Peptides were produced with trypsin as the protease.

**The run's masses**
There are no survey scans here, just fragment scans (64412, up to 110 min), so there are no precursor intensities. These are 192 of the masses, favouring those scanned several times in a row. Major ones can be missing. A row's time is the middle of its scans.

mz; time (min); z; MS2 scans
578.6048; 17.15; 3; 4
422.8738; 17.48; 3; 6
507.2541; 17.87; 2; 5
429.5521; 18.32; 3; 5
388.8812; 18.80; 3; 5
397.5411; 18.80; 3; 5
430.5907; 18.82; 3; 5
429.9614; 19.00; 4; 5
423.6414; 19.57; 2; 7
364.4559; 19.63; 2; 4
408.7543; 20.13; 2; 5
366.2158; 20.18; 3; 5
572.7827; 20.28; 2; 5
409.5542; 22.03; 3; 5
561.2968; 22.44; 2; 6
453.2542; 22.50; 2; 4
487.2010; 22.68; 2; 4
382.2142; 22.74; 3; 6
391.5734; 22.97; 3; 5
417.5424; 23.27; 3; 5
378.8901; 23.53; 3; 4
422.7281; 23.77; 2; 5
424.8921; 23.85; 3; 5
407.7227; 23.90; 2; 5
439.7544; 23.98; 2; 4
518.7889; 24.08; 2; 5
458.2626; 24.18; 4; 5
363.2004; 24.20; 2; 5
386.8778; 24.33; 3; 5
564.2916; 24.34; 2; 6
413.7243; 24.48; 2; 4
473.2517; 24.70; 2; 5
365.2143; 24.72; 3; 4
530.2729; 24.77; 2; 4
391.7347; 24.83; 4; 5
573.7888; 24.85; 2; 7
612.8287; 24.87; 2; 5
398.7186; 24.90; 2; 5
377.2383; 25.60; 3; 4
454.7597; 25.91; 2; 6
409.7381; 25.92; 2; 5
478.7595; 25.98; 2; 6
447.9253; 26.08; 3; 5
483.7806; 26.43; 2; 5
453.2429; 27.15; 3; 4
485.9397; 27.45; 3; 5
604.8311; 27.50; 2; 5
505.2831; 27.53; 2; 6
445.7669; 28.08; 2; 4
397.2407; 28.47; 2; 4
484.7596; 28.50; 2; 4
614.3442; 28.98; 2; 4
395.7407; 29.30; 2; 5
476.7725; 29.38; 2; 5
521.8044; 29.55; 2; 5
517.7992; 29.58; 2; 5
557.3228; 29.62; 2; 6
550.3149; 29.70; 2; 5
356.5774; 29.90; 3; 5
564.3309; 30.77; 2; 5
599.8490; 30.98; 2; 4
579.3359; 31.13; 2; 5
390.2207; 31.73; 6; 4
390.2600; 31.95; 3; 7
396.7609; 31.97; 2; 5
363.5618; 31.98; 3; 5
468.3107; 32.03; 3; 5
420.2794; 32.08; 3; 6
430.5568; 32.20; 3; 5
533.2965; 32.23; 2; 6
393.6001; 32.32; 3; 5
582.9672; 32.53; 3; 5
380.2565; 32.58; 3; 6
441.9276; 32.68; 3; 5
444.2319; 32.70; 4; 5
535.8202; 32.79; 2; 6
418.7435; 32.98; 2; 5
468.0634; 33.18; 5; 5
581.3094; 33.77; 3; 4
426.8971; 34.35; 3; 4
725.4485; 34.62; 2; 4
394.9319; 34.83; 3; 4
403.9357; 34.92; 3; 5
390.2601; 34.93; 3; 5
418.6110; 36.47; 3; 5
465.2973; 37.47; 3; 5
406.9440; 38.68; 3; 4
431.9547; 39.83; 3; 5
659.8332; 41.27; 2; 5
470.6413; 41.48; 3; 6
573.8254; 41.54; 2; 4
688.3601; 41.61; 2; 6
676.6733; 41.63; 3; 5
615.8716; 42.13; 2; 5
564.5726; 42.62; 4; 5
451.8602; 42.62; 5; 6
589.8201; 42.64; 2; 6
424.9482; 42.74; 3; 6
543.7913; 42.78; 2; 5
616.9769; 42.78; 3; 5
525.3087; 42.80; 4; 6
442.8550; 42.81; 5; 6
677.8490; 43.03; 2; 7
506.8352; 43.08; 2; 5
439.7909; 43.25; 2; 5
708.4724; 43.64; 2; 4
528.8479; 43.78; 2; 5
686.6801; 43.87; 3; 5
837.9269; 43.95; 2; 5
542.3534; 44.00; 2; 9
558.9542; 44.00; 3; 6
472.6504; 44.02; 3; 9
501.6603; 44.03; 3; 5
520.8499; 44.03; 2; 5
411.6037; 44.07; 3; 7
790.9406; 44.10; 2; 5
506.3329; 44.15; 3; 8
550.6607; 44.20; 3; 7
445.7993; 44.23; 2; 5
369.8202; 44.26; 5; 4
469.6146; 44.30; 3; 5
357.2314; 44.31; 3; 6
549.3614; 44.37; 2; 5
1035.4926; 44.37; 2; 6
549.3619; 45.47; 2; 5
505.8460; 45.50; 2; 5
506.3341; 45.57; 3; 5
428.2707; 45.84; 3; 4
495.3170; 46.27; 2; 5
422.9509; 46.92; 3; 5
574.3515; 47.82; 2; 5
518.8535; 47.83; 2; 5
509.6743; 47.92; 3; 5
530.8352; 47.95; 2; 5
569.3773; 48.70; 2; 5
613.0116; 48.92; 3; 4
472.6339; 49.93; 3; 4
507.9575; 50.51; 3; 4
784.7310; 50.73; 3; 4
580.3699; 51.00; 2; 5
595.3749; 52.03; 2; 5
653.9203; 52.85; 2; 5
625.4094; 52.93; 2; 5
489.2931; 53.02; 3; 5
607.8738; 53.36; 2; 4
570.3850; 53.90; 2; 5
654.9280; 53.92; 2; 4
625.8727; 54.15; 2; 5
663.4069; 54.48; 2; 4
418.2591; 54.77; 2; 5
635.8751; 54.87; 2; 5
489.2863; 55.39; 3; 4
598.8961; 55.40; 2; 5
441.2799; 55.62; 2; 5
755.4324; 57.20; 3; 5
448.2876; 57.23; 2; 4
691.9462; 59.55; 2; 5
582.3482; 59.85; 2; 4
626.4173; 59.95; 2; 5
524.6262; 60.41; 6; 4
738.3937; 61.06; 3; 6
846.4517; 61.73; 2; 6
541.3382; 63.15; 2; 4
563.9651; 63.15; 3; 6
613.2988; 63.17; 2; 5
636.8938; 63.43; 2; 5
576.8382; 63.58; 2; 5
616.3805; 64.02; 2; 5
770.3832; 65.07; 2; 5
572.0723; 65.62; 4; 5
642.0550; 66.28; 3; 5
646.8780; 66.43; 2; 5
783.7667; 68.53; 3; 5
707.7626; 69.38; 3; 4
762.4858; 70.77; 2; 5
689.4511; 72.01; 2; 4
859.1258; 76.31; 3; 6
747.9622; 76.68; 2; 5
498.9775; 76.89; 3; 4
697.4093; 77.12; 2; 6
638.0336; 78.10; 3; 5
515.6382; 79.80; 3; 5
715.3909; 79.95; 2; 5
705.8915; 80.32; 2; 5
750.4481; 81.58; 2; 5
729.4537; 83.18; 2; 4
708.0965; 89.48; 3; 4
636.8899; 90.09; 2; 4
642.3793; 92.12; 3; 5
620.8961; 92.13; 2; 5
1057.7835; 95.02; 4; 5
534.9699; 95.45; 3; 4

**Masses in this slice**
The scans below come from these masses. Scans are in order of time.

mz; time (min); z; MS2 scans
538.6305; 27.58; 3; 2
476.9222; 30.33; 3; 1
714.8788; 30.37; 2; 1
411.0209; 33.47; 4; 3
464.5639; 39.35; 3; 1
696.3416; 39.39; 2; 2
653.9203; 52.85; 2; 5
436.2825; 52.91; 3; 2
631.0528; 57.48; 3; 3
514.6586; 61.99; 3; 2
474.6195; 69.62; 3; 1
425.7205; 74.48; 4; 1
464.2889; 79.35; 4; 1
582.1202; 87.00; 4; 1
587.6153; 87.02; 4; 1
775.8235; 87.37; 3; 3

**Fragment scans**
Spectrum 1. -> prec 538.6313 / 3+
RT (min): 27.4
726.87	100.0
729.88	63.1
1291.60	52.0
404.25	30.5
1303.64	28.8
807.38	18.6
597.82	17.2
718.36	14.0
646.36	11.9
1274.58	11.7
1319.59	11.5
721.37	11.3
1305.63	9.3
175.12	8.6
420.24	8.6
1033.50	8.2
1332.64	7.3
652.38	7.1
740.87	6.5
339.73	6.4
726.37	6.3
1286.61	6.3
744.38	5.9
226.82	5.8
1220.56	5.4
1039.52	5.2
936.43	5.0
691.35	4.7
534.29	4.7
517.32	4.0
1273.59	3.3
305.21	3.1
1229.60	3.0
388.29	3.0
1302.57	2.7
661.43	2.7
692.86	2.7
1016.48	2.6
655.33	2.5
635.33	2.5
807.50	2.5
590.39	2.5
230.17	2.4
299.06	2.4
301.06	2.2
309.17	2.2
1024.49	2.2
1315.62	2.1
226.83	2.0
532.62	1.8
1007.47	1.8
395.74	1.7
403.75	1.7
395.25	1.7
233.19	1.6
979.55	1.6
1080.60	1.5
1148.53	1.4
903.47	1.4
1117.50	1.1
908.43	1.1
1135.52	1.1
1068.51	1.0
Explained peaks:
* 404.25 = y4++
* 807.38 = b5
* 597.82 = y8++
* 175.12 = y1
* 420.24 = b1
* 339.73 = y3++
* 936.43 = b6
* 534.29 = b2
* 305.21 = tag ion
* 661.43 = y3-NH3
* 635.33 = b3
* 807.50 = y4
* 590.39 = y2-NH3
* 532.62 = p-H2O+++
* 1007.47 = b7
* 395.74 = y4-NH3++
* 395.25 = y4-H2O++
* 979.55 = y6
* 1080.60 = y7
* 908.43 = a6
Candidates, best first:
  [TMTpro]-DNTGDEAK[TMTpro]R (99%)

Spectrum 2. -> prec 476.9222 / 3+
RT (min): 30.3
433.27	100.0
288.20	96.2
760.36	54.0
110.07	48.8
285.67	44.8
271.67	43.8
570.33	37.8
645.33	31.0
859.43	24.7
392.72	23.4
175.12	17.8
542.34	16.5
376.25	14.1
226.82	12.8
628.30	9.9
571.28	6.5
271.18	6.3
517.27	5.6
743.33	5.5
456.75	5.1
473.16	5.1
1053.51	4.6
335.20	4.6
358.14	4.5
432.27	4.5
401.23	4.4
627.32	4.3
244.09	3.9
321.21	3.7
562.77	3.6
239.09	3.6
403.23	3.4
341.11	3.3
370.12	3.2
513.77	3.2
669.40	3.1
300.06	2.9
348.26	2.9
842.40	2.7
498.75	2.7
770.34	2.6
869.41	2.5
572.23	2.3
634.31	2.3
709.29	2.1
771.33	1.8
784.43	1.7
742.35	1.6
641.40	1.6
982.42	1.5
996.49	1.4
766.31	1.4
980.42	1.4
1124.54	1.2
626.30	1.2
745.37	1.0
Explained peaks:
* 433.27 = b2
* 288.20 = y2
* 760.36 = y6
* 110.07 = imm H
* 285.67 = b3++
* 570.33 = b3
* 645.33 = y5
* 859.43 = y7
* 392.72 = b5++
* 175.12 = y1
* 542.34 = a3
* 376.25 = b1
* 628.30 = y5-NH3
* 571.28 = b8++
* 271.18 = y2-NH3
* 517.27 = y4
* 743.33 = y6-NH3
* 456.75 = b6++
* 473.16 = int(DQND)
* 1053.51 = y9
* 335.20 = b4++
* 358.14 = int(DQN)
* 627.32 = y5-H2O
* 244.09 = int(DQ)
* 562.77 = b8-NH3++
* 403.23 = y3
* 513.77 = b7++
* 669.40 = b4
* 348.26 = a1
* 842.40 = y7-NH3
* 498.75 = y8++
* 784.43 = b5
* 742.35 = y6-H2O
* 641.40 = a4
* 996.49 = y8
Candidates, best first:
  [TMTpro]-AGHVDQNDIR (99%)

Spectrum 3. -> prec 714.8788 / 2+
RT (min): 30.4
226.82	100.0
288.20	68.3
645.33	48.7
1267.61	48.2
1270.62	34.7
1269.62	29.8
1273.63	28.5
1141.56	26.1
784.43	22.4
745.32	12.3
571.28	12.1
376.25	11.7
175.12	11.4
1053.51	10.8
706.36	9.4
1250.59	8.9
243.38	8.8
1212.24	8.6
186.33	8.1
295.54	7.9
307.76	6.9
Same neutral mass as scan 2, in a different charge state and at about the same time. Recurring here: that scan's b1, b5, b8++, y1, y2, y5 and y9.
Explained peaks:
* 288.20 = y2
* 645.33 = y5
* 1141.56 = b8
* 784.43 = b5
* 571.28 = b8++
* 376.25 = b1
* 175.12 = y1
* 1053.51 = y9
* 706.36 = p-NH3++
Candidates, best first:
  [TMTpro]-AGHVDQNDIR (90%)

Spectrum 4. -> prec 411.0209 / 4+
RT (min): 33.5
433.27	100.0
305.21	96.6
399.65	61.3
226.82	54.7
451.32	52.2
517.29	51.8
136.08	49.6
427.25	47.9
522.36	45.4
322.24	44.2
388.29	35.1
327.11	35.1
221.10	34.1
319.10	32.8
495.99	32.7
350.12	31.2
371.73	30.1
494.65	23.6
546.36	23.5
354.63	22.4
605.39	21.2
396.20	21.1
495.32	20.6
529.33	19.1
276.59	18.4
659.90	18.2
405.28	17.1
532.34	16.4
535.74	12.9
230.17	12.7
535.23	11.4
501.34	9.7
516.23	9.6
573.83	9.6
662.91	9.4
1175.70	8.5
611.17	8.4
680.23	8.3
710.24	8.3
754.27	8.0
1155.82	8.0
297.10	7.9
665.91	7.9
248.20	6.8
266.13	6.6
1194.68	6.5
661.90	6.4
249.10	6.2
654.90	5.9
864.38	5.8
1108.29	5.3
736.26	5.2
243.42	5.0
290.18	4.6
Explained peaks: none made
Candidates, best first: not identified

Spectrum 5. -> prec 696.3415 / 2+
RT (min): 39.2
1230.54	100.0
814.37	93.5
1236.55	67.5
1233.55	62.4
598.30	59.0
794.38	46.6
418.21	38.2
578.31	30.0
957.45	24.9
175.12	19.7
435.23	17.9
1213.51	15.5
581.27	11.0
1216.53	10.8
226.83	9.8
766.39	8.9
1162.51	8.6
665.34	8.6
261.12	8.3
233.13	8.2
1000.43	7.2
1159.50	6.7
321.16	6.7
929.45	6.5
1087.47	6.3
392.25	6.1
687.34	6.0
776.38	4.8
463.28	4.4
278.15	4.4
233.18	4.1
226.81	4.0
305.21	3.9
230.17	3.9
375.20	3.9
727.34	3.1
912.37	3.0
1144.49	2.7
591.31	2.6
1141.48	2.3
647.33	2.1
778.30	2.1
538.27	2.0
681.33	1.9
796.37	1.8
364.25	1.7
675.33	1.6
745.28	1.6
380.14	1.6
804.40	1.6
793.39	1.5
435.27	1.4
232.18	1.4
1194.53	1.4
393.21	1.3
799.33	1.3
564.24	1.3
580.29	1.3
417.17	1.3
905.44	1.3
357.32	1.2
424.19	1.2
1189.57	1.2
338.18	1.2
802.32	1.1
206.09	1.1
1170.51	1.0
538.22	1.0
Explained peaks:
* 814.37 = y6
* 598.30 = y4
* 794.38 = b5
* 418.21 = y3-NH3
* 578.31 = b3
* 957.45 = b6
* 175.12 = y1
* 435.23 = y3
* 581.27 = y4-NH3
* 766.39 = a5
* 665.34 = b4
* 261.12 = int(YP)
* 233.13 = int(YP-CO)
* 1000.43 = y8
* 321.16 = y2-NH3
* 929.45 = a6
* 392.25 = b1
* 687.34 = p-H2O++
* 776.38 = b5-H2O
* 463.28 = b2
* 305.21 = tag ion
* 727.34 = y5
* 912.37 = y7-NH3
* 647.33 = b4-H2O
* 796.37 = y6-H2O
* 364.25 = a1
* 380.14 = int(SEY)
* 580.29 = y4-H2O
* 424.19 = int(YPY)
* 338.18 = y2
Candidates, best first:
  [TMTpro]-SADSEYPYR (99%)

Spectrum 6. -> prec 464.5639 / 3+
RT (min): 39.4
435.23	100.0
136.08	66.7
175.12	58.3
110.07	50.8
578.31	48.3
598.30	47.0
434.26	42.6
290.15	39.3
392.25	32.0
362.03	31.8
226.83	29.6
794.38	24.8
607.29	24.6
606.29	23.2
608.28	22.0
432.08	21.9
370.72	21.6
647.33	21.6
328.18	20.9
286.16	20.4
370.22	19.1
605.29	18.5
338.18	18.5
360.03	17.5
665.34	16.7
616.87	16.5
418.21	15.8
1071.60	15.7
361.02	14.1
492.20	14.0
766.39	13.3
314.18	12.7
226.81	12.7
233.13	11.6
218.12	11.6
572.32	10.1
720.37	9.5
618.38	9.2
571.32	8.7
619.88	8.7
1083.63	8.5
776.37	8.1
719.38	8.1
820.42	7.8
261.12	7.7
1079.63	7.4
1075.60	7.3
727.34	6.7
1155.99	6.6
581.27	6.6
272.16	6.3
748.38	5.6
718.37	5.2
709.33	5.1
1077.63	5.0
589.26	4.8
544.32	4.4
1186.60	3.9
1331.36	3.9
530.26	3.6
The same neutral mass as scan 5, at another charge and at about the same time. Shared peaks include scan 5's b3, b4, b5, y1, y2, y3, y4 and y5.
Explained peaks:
* 435.23 = y3
* 136.08 = imm Y
* 175.12 = y1
* 578.31 = b3
* 598.30 = y4
* 392.25 = b1
* 794.38 = b5
* 647.33 = b4-H2O
* 338.18 = y2
* 665.34 = b4
* 418.21 = y3-NH3
* 492.20 = y8-NH3++
* 766.39 = a5
* 233.13 = int(YP-CO)
* 218.12 = y3++
* 776.37 = b5-H2O
* 261.12 = int(YP)
* 727.34 = y5
* 581.27 = y4-NH3
* 709.33 = y5-H2O
Candidates, best first:
  [TMTpro]-SADSEYPYR (99%)

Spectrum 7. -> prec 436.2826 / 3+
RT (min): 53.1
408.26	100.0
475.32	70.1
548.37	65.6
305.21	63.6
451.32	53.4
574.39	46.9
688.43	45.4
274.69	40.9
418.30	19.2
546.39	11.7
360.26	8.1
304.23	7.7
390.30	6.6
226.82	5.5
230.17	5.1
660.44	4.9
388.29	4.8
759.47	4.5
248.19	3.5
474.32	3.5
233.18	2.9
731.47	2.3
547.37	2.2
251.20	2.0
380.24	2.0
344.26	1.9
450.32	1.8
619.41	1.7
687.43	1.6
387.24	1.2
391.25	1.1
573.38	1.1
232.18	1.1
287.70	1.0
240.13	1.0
Explained peaks:
* 475.32 = b2
* 548.37 = y2
* 305.21 = tag ion
* 451.32 = y1
* 574.39 = b3
* 688.43 = b4
* 274.69 = y2++
* 418.30 = b1
* 546.39 = a3
* 390.30 = a1
* 660.44 = a4
* 759.47 = b5
* 731.47 = a5
* 619.41 = y3
Candidates, best first:
  [TMTpro]-IGVNAPK[TMTpro] (99%)

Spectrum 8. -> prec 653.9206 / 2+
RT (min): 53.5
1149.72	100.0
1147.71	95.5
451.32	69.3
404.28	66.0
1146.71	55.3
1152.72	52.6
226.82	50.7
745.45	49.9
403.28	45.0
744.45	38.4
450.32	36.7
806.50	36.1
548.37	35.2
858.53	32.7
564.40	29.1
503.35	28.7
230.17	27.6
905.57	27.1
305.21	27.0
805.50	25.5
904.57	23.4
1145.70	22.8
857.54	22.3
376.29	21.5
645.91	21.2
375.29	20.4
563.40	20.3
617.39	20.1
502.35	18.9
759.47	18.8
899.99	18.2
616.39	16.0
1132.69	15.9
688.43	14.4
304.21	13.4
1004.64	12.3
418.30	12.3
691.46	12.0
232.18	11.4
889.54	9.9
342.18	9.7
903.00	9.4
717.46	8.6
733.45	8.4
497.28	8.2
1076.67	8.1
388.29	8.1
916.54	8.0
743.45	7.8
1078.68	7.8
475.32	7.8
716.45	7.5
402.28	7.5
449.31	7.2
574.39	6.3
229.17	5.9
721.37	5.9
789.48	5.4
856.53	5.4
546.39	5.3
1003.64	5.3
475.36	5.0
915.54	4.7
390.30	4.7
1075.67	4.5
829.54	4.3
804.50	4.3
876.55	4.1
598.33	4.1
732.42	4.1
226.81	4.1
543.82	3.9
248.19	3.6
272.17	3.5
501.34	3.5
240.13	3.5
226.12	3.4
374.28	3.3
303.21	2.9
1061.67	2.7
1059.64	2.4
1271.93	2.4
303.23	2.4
The same neutral mass as scan 7, at another charge and at about the same time. Recurring here: scan 7's b1, b2, b3, b4, b5, y1 and y2.
Explained peaks:
* 451.32 = y1
* 548.37 = y2
* 305.21 = tag ion
* 759.47 = b5
* 688.43 = b4
* 418.30 = b1
* 889.54 = y6
* 733.45 = y4
* 475.32 = b2
* 574.39 = b3
* 856.53 = b6
* 546.39 = a3
* 390.30 = a1
Candidates, best first:
  [TMTpro]-IGVNAPK[TMTpro] (90%)

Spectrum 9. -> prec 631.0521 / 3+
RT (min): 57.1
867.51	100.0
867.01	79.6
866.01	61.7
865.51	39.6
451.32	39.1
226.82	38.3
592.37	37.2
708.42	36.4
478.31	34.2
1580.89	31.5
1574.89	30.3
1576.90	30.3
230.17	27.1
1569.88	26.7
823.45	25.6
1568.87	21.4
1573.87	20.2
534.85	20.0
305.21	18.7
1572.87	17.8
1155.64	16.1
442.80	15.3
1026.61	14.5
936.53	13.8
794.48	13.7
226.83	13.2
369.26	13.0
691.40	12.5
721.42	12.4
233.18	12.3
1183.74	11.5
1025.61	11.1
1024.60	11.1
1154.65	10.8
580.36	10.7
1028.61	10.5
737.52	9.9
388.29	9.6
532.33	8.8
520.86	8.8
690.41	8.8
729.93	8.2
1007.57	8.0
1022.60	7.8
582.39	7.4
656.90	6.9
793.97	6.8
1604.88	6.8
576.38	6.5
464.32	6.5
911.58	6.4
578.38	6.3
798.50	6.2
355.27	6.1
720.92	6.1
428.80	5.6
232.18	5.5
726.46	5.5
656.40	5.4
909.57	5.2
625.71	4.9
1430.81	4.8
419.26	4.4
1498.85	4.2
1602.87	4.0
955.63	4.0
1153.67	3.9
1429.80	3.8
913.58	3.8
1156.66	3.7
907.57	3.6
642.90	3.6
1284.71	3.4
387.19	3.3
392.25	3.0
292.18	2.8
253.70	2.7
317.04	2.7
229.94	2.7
Explained peaks:
* 451.32 = y1
* 592.37 = b5++
* 708.42 = y3
* 478.31 = b3++
* 823.45 = y4
* 534.85 = b4++
* 305.21 = tag ion
* 442.80 = b2++
* 936.53 = y5
* 369.26 = b1++
* 691.40 = y3-NH3
* 1183.74 = b5
* 1154.65 = y7
* 580.36 = y2
* 737.52 = b1
* 690.41 = y3-H2O
* 1007.57 = y6
* 656.90 = b6++ iso1
* 720.92 = b7++
* 656.40 = b6++
* 955.63 = b3
Candidates, best first:
  [TMTpro]-K[TMTpro]FAIDQEK[TMTpro] (99%)

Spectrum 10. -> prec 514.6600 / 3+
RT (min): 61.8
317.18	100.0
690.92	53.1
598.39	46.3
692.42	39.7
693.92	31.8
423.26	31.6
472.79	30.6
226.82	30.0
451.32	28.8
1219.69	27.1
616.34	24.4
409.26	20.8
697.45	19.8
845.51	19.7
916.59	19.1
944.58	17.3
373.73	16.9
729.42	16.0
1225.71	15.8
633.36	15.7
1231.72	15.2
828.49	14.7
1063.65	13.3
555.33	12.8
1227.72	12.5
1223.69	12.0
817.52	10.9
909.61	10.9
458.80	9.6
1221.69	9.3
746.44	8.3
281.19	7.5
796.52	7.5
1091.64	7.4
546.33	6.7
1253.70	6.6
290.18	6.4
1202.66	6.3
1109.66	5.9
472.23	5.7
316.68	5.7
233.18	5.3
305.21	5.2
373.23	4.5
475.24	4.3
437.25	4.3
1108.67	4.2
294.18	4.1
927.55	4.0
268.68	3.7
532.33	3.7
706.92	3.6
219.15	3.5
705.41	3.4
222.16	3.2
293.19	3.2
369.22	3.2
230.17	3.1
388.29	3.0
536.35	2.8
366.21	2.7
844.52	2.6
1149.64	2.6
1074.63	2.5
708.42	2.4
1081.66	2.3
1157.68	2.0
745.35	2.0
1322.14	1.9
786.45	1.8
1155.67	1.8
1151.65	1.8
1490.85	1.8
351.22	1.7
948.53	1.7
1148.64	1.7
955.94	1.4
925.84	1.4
Explained peaks:
* 317.18 = b3++
* 598.39 = y2
* 423.26 = b5++
* 472.79 = b6++
* 451.32 = y1
* 616.34 = b3-NH3
* 697.45 = y3
* 845.51 = b5
* 916.59 = a6
* 944.58 = b6
* 373.73 = b4++
* 729.42 = b4-NH3
* 633.36 = b3
* 828.49 = b5-NH3
* 1063.65 = a7
* 817.52 = a5
* 909.61 = y5
* 746.44 = b4
* 796.52 = y4
* 1091.64 = b7
* 546.33 = b7++
* 305.21 = tag ion
* 927.55 = b6-NH3
* 532.33 = y7-H2O++
* 1074.63 = b7-NH3
* 1081.66 = y7
Candidates, best first:
  [TMTpro]-RGDIVVFK[TMTpro] (99%)

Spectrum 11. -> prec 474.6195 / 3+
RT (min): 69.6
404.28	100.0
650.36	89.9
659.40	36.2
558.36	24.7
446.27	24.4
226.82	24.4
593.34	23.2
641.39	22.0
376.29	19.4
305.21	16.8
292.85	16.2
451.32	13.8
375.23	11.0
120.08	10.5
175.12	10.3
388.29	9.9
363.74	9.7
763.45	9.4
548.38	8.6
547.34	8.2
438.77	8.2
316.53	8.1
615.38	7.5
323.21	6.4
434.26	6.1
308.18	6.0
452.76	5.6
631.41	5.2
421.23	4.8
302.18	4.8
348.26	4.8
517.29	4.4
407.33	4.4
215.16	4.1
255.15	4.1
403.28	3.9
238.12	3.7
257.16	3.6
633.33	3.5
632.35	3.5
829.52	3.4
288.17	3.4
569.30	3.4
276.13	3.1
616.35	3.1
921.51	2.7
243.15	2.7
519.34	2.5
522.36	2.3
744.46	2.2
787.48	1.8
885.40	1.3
Explained peaks:
* 404.28 = b1
* 650.36 = y6
* 659.40 = b4
* 558.36 = b3
* 446.27 = y4
* 593.34 = y5
* 641.39 = b4-H2O
* 376.29 = a1
* 305.21 = tag ion
* 375.23 = y3
* 120.08 = imm F
* 175.12 = y1
* 763.45 = y7
* 631.41 = a4
* 257.16 = y2-NH3
* 633.33 = y6-NH3
* 632.35 = y6-H2O
* 829.52 = b6
* 276.13 = int(GFA)
* 921.51 = y9
Candidates, best first:
  [TMTpro]-VPGTIGFATVR (99%)

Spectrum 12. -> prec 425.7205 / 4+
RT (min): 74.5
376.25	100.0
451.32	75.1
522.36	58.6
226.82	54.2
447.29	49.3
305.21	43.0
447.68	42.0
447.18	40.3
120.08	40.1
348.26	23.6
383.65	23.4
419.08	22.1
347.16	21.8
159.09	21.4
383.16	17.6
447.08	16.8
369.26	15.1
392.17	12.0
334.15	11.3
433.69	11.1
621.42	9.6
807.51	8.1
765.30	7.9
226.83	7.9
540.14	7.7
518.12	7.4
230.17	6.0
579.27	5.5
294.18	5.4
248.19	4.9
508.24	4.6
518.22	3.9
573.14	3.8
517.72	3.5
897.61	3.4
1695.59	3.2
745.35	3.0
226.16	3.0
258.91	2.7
Explained peaks: none made
Candidates, best first: unknown

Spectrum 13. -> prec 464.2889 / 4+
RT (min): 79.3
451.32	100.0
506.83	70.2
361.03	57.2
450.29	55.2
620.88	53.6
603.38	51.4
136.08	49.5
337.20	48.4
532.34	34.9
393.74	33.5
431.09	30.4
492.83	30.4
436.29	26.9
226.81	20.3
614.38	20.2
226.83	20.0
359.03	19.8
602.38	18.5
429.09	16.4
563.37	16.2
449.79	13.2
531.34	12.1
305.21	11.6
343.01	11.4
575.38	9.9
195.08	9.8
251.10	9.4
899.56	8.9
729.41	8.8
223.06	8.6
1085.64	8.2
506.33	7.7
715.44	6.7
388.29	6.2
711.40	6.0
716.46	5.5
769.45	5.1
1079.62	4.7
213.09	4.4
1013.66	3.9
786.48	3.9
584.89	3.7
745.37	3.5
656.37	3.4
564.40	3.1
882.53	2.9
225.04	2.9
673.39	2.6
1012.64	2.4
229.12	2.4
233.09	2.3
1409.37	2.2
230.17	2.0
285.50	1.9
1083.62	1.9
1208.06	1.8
Explained peaks:
* 451.32 = y1
* 506.83 = b6++
* 450.29 = b5++
* 620.88 = b8++
* 136.08 = imm Y
* 337.20 = b3++
* 393.74 = b4++
* 614.38 = y2
* 563.37 = b7++
* 305.21 = tag ion
* 899.56 = b5
* 729.41 = y3
* 711.40 = y3-H2O
* 769.45 = b4-NH3
* 213.09 = int(PD)
* 786.48 = b4
* 656.37 = b3-NH3
* 882.53 = b5-NH3
* 673.39 = b3
* 1012.64 = b6
* 229.12 = int(DL)
Candidates, best first:
  [TMTpro]-RPDLILLDYK[TMTpro] (99%)

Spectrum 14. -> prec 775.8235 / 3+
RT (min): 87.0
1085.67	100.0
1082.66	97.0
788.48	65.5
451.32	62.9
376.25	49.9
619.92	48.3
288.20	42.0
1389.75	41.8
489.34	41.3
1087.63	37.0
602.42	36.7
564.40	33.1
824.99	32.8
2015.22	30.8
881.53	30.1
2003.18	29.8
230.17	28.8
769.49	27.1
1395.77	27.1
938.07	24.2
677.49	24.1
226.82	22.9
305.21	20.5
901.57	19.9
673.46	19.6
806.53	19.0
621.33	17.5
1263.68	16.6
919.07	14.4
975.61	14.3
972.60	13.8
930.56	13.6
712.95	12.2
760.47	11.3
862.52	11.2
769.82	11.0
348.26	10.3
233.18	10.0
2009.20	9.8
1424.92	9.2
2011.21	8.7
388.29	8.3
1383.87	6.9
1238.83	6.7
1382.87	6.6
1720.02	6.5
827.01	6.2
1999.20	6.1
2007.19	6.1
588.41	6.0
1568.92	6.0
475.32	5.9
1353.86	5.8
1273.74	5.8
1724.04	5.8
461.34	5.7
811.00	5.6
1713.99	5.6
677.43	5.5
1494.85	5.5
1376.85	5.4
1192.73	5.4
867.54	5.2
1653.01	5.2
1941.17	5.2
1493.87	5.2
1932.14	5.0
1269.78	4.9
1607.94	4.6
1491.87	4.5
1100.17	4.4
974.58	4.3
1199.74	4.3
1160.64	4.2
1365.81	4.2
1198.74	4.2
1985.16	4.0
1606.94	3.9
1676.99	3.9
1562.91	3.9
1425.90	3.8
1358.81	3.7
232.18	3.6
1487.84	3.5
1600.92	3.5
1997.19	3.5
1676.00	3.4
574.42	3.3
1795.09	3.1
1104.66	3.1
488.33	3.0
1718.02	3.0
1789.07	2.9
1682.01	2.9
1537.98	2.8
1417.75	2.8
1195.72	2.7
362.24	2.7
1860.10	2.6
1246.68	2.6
Explained peaks:
* 788.48 = b5
* 451.32 = y1
* 376.25 = b1
* 619.92 = y5++
* 489.34 = b2
* 1087.63 = b8
* 602.42 = b3
* 564.40 = y2
* 824.99 = b10++
* 881.53 = b11++
* 769.49 = y8++
* 938.07 = b12++
* 677.49 = y3
* 305.21 = tag ion
* 901.57 = b6
* 673.46 = b4
* 806.53 = y4
* 919.07 = y11++
* 975.61 = y12++
* 972.60 = b7
* 712.95 = y7++
* 760.47 = b9++
* 862.52 = y10++
* 769.82 = p-H2O+++
* 348.26 = a1
* 1238.83 = y5
* 827.01 = y9++
* 1353.86 = y6
* 1724.04 = y10
* 461.34 = a2
* 677.43 = y6++
* 1653.01 = y9
* 574.42 = a3
* 1537.98 = y8
Candidates, best first:
  [TMTpro]-ALLADIADK[TMTpro]ELLK[TMTpro] (99%)
Probable co-eluting peptide: [TMTpro]-GLINLDFADIR, 2+, precursor 775.95. Ions: y2 288.20, b2 475.32, b3 588.41, y5 621.33, b6 930.56, b9 1263.68

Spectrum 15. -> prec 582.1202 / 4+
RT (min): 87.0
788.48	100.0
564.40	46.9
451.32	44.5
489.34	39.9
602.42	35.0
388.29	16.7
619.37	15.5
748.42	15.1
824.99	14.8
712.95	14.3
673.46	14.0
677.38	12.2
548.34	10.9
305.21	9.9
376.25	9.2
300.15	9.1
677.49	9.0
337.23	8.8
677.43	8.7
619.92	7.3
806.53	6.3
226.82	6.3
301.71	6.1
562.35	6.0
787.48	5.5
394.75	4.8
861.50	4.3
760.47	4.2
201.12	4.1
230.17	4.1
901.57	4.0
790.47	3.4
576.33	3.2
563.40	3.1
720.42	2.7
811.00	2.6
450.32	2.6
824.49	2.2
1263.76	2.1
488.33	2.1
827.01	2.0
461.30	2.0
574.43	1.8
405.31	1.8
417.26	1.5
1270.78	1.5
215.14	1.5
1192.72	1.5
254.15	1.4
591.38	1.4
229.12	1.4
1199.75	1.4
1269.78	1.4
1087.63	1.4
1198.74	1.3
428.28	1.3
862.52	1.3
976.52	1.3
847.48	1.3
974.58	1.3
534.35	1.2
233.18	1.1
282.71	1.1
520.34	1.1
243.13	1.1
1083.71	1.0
Same neutral mass as scan 14, at another charge and at about the same time. Recurring here: scan 14's y1, y2, y3, y4, y5++, y6++, y7++ and y9++.
Explained peaks:
* 788.48 = b5
* 564.40 = y2
* 451.32 = y1
* 489.34 = b2
* 602.42 = b3
* 619.37 = int(ADK[TMTpro])
* 748.42 = int(ADK[TMTpro]E)
* 824.99 = b10++
* 712.95 = y7++
* 673.46 = b4
* 677.38 = int(DK[TMTpro]E)
* 548.34 = int(DK[TMTpro])
* 305.21 = tag ion
* 376.25 = b1
* 300.15 = int(LAD)
* 677.49 = y3
* 677.43 = y6++
* 619.92 = y5++
* 806.53 = y4
* 562.35 = int(K[TMTpro]E)
* 760.47 = b9++
* 201.12 = int(DI-CO)
* 901.57 = b6
* 790.47 = int(DK[TMTpro]EL)
* 827.01 = y9++
* 574.43 = a3
* 215.14 = int(EL-CO)
* 229.12 = int(DI)
* 1087.63 = b8
* 534.35 = int(K[TMTpro]E-CO)
* 282.71 = y2++
* 520.34 = int(DK[TMTpro]-CO)
* 243.13 = int(EL)
Candidates, best first:
  [TMTpro]-ALLADIADK[TMTpro]ELLK[TMTpro] (99%)

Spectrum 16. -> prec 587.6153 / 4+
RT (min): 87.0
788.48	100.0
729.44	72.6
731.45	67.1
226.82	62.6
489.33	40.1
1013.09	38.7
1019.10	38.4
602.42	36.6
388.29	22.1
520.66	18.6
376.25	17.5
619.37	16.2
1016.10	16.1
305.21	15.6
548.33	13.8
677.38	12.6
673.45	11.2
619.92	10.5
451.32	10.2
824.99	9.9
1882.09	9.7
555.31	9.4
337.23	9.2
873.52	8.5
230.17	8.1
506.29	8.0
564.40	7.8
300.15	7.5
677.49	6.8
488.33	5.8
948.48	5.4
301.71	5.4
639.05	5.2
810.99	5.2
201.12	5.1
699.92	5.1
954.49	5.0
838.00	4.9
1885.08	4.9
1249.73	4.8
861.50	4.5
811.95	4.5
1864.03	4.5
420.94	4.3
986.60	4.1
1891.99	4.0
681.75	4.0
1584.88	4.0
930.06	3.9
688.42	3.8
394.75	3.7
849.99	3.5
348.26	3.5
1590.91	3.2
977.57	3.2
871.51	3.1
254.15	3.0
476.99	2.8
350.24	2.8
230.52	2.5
Against scan 15, this peptide measures about 21.98 Da heavier. Recurring here: scan 15's b2, b3, b4, b5, y1, y2, y3 and y5++. Moved by the same mass, divided by the ion's charge: scan 15's y6++ to 688.42, y9++ to 838.00.
Explained peaks:
* 788.48 = b5
* 489.33 = b2
* 602.42 = b3
* 520.66 = y8+++
* 376.25 = b1
* 305.21 = tag ion
* 673.45 = b4
* 619.92 = y5++
* 451.32 = y1
* 873.52 = y10++
* 564.40 = y2
* 300.15 = int(LAD)
* 677.49 = y3
* 838.00 = y9++
* 986.60 = y12++
* 930.06 = y11++
* 688.42 = y6++
* 348.26 = a1
Candidates, best first:
  [TMTpro]-ALLADIADK[TMTpro]ELLK[TMTpro] with a sodium ion in place of a proton (+21.982 Da); the site is not settled (90%)

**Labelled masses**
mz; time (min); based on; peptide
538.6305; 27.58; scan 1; [TMTpro]-DNTGDEAK[TMTpro]R
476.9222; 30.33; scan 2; [TMTpro]-AGHVDQNDIR
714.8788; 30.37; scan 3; [TMTpro]-AGHVDQNDIR
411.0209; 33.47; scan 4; unassigned
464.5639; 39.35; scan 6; [TMTpro]-SADSEYPYR
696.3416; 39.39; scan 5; [TMTpro]-SADSEYPYR
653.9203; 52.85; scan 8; [TMTpro]-IGVNAPK[TMTpro]
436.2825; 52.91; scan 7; [TMTpro]-IGVNAPK[TMTpro]
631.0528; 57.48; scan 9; [TMTpro]-K[TMTpro]FAIDQEK[TMTpro]
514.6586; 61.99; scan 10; [TMTpro]-RGDIVVFK[TMTpro]
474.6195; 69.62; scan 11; [TMTpro]-VPGTIGFATVR
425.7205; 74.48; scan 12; unassigned
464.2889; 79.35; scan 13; [TMTpro]-RPDLILLDYK[TMTpro]
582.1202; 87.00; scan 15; [TMTpro]-ALLADIADK[TMTpro]ELLK[TMTpro]
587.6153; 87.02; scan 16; [TMTpro]-ALLADIADK[TMTpro]ELLK[TMTpro] with a sodium ion in place of a proton (+21.982 Da) (unlocalised)
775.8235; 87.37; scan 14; [TMTpro]-ALLADIADK[TMTpro]ELLK[TMTpro]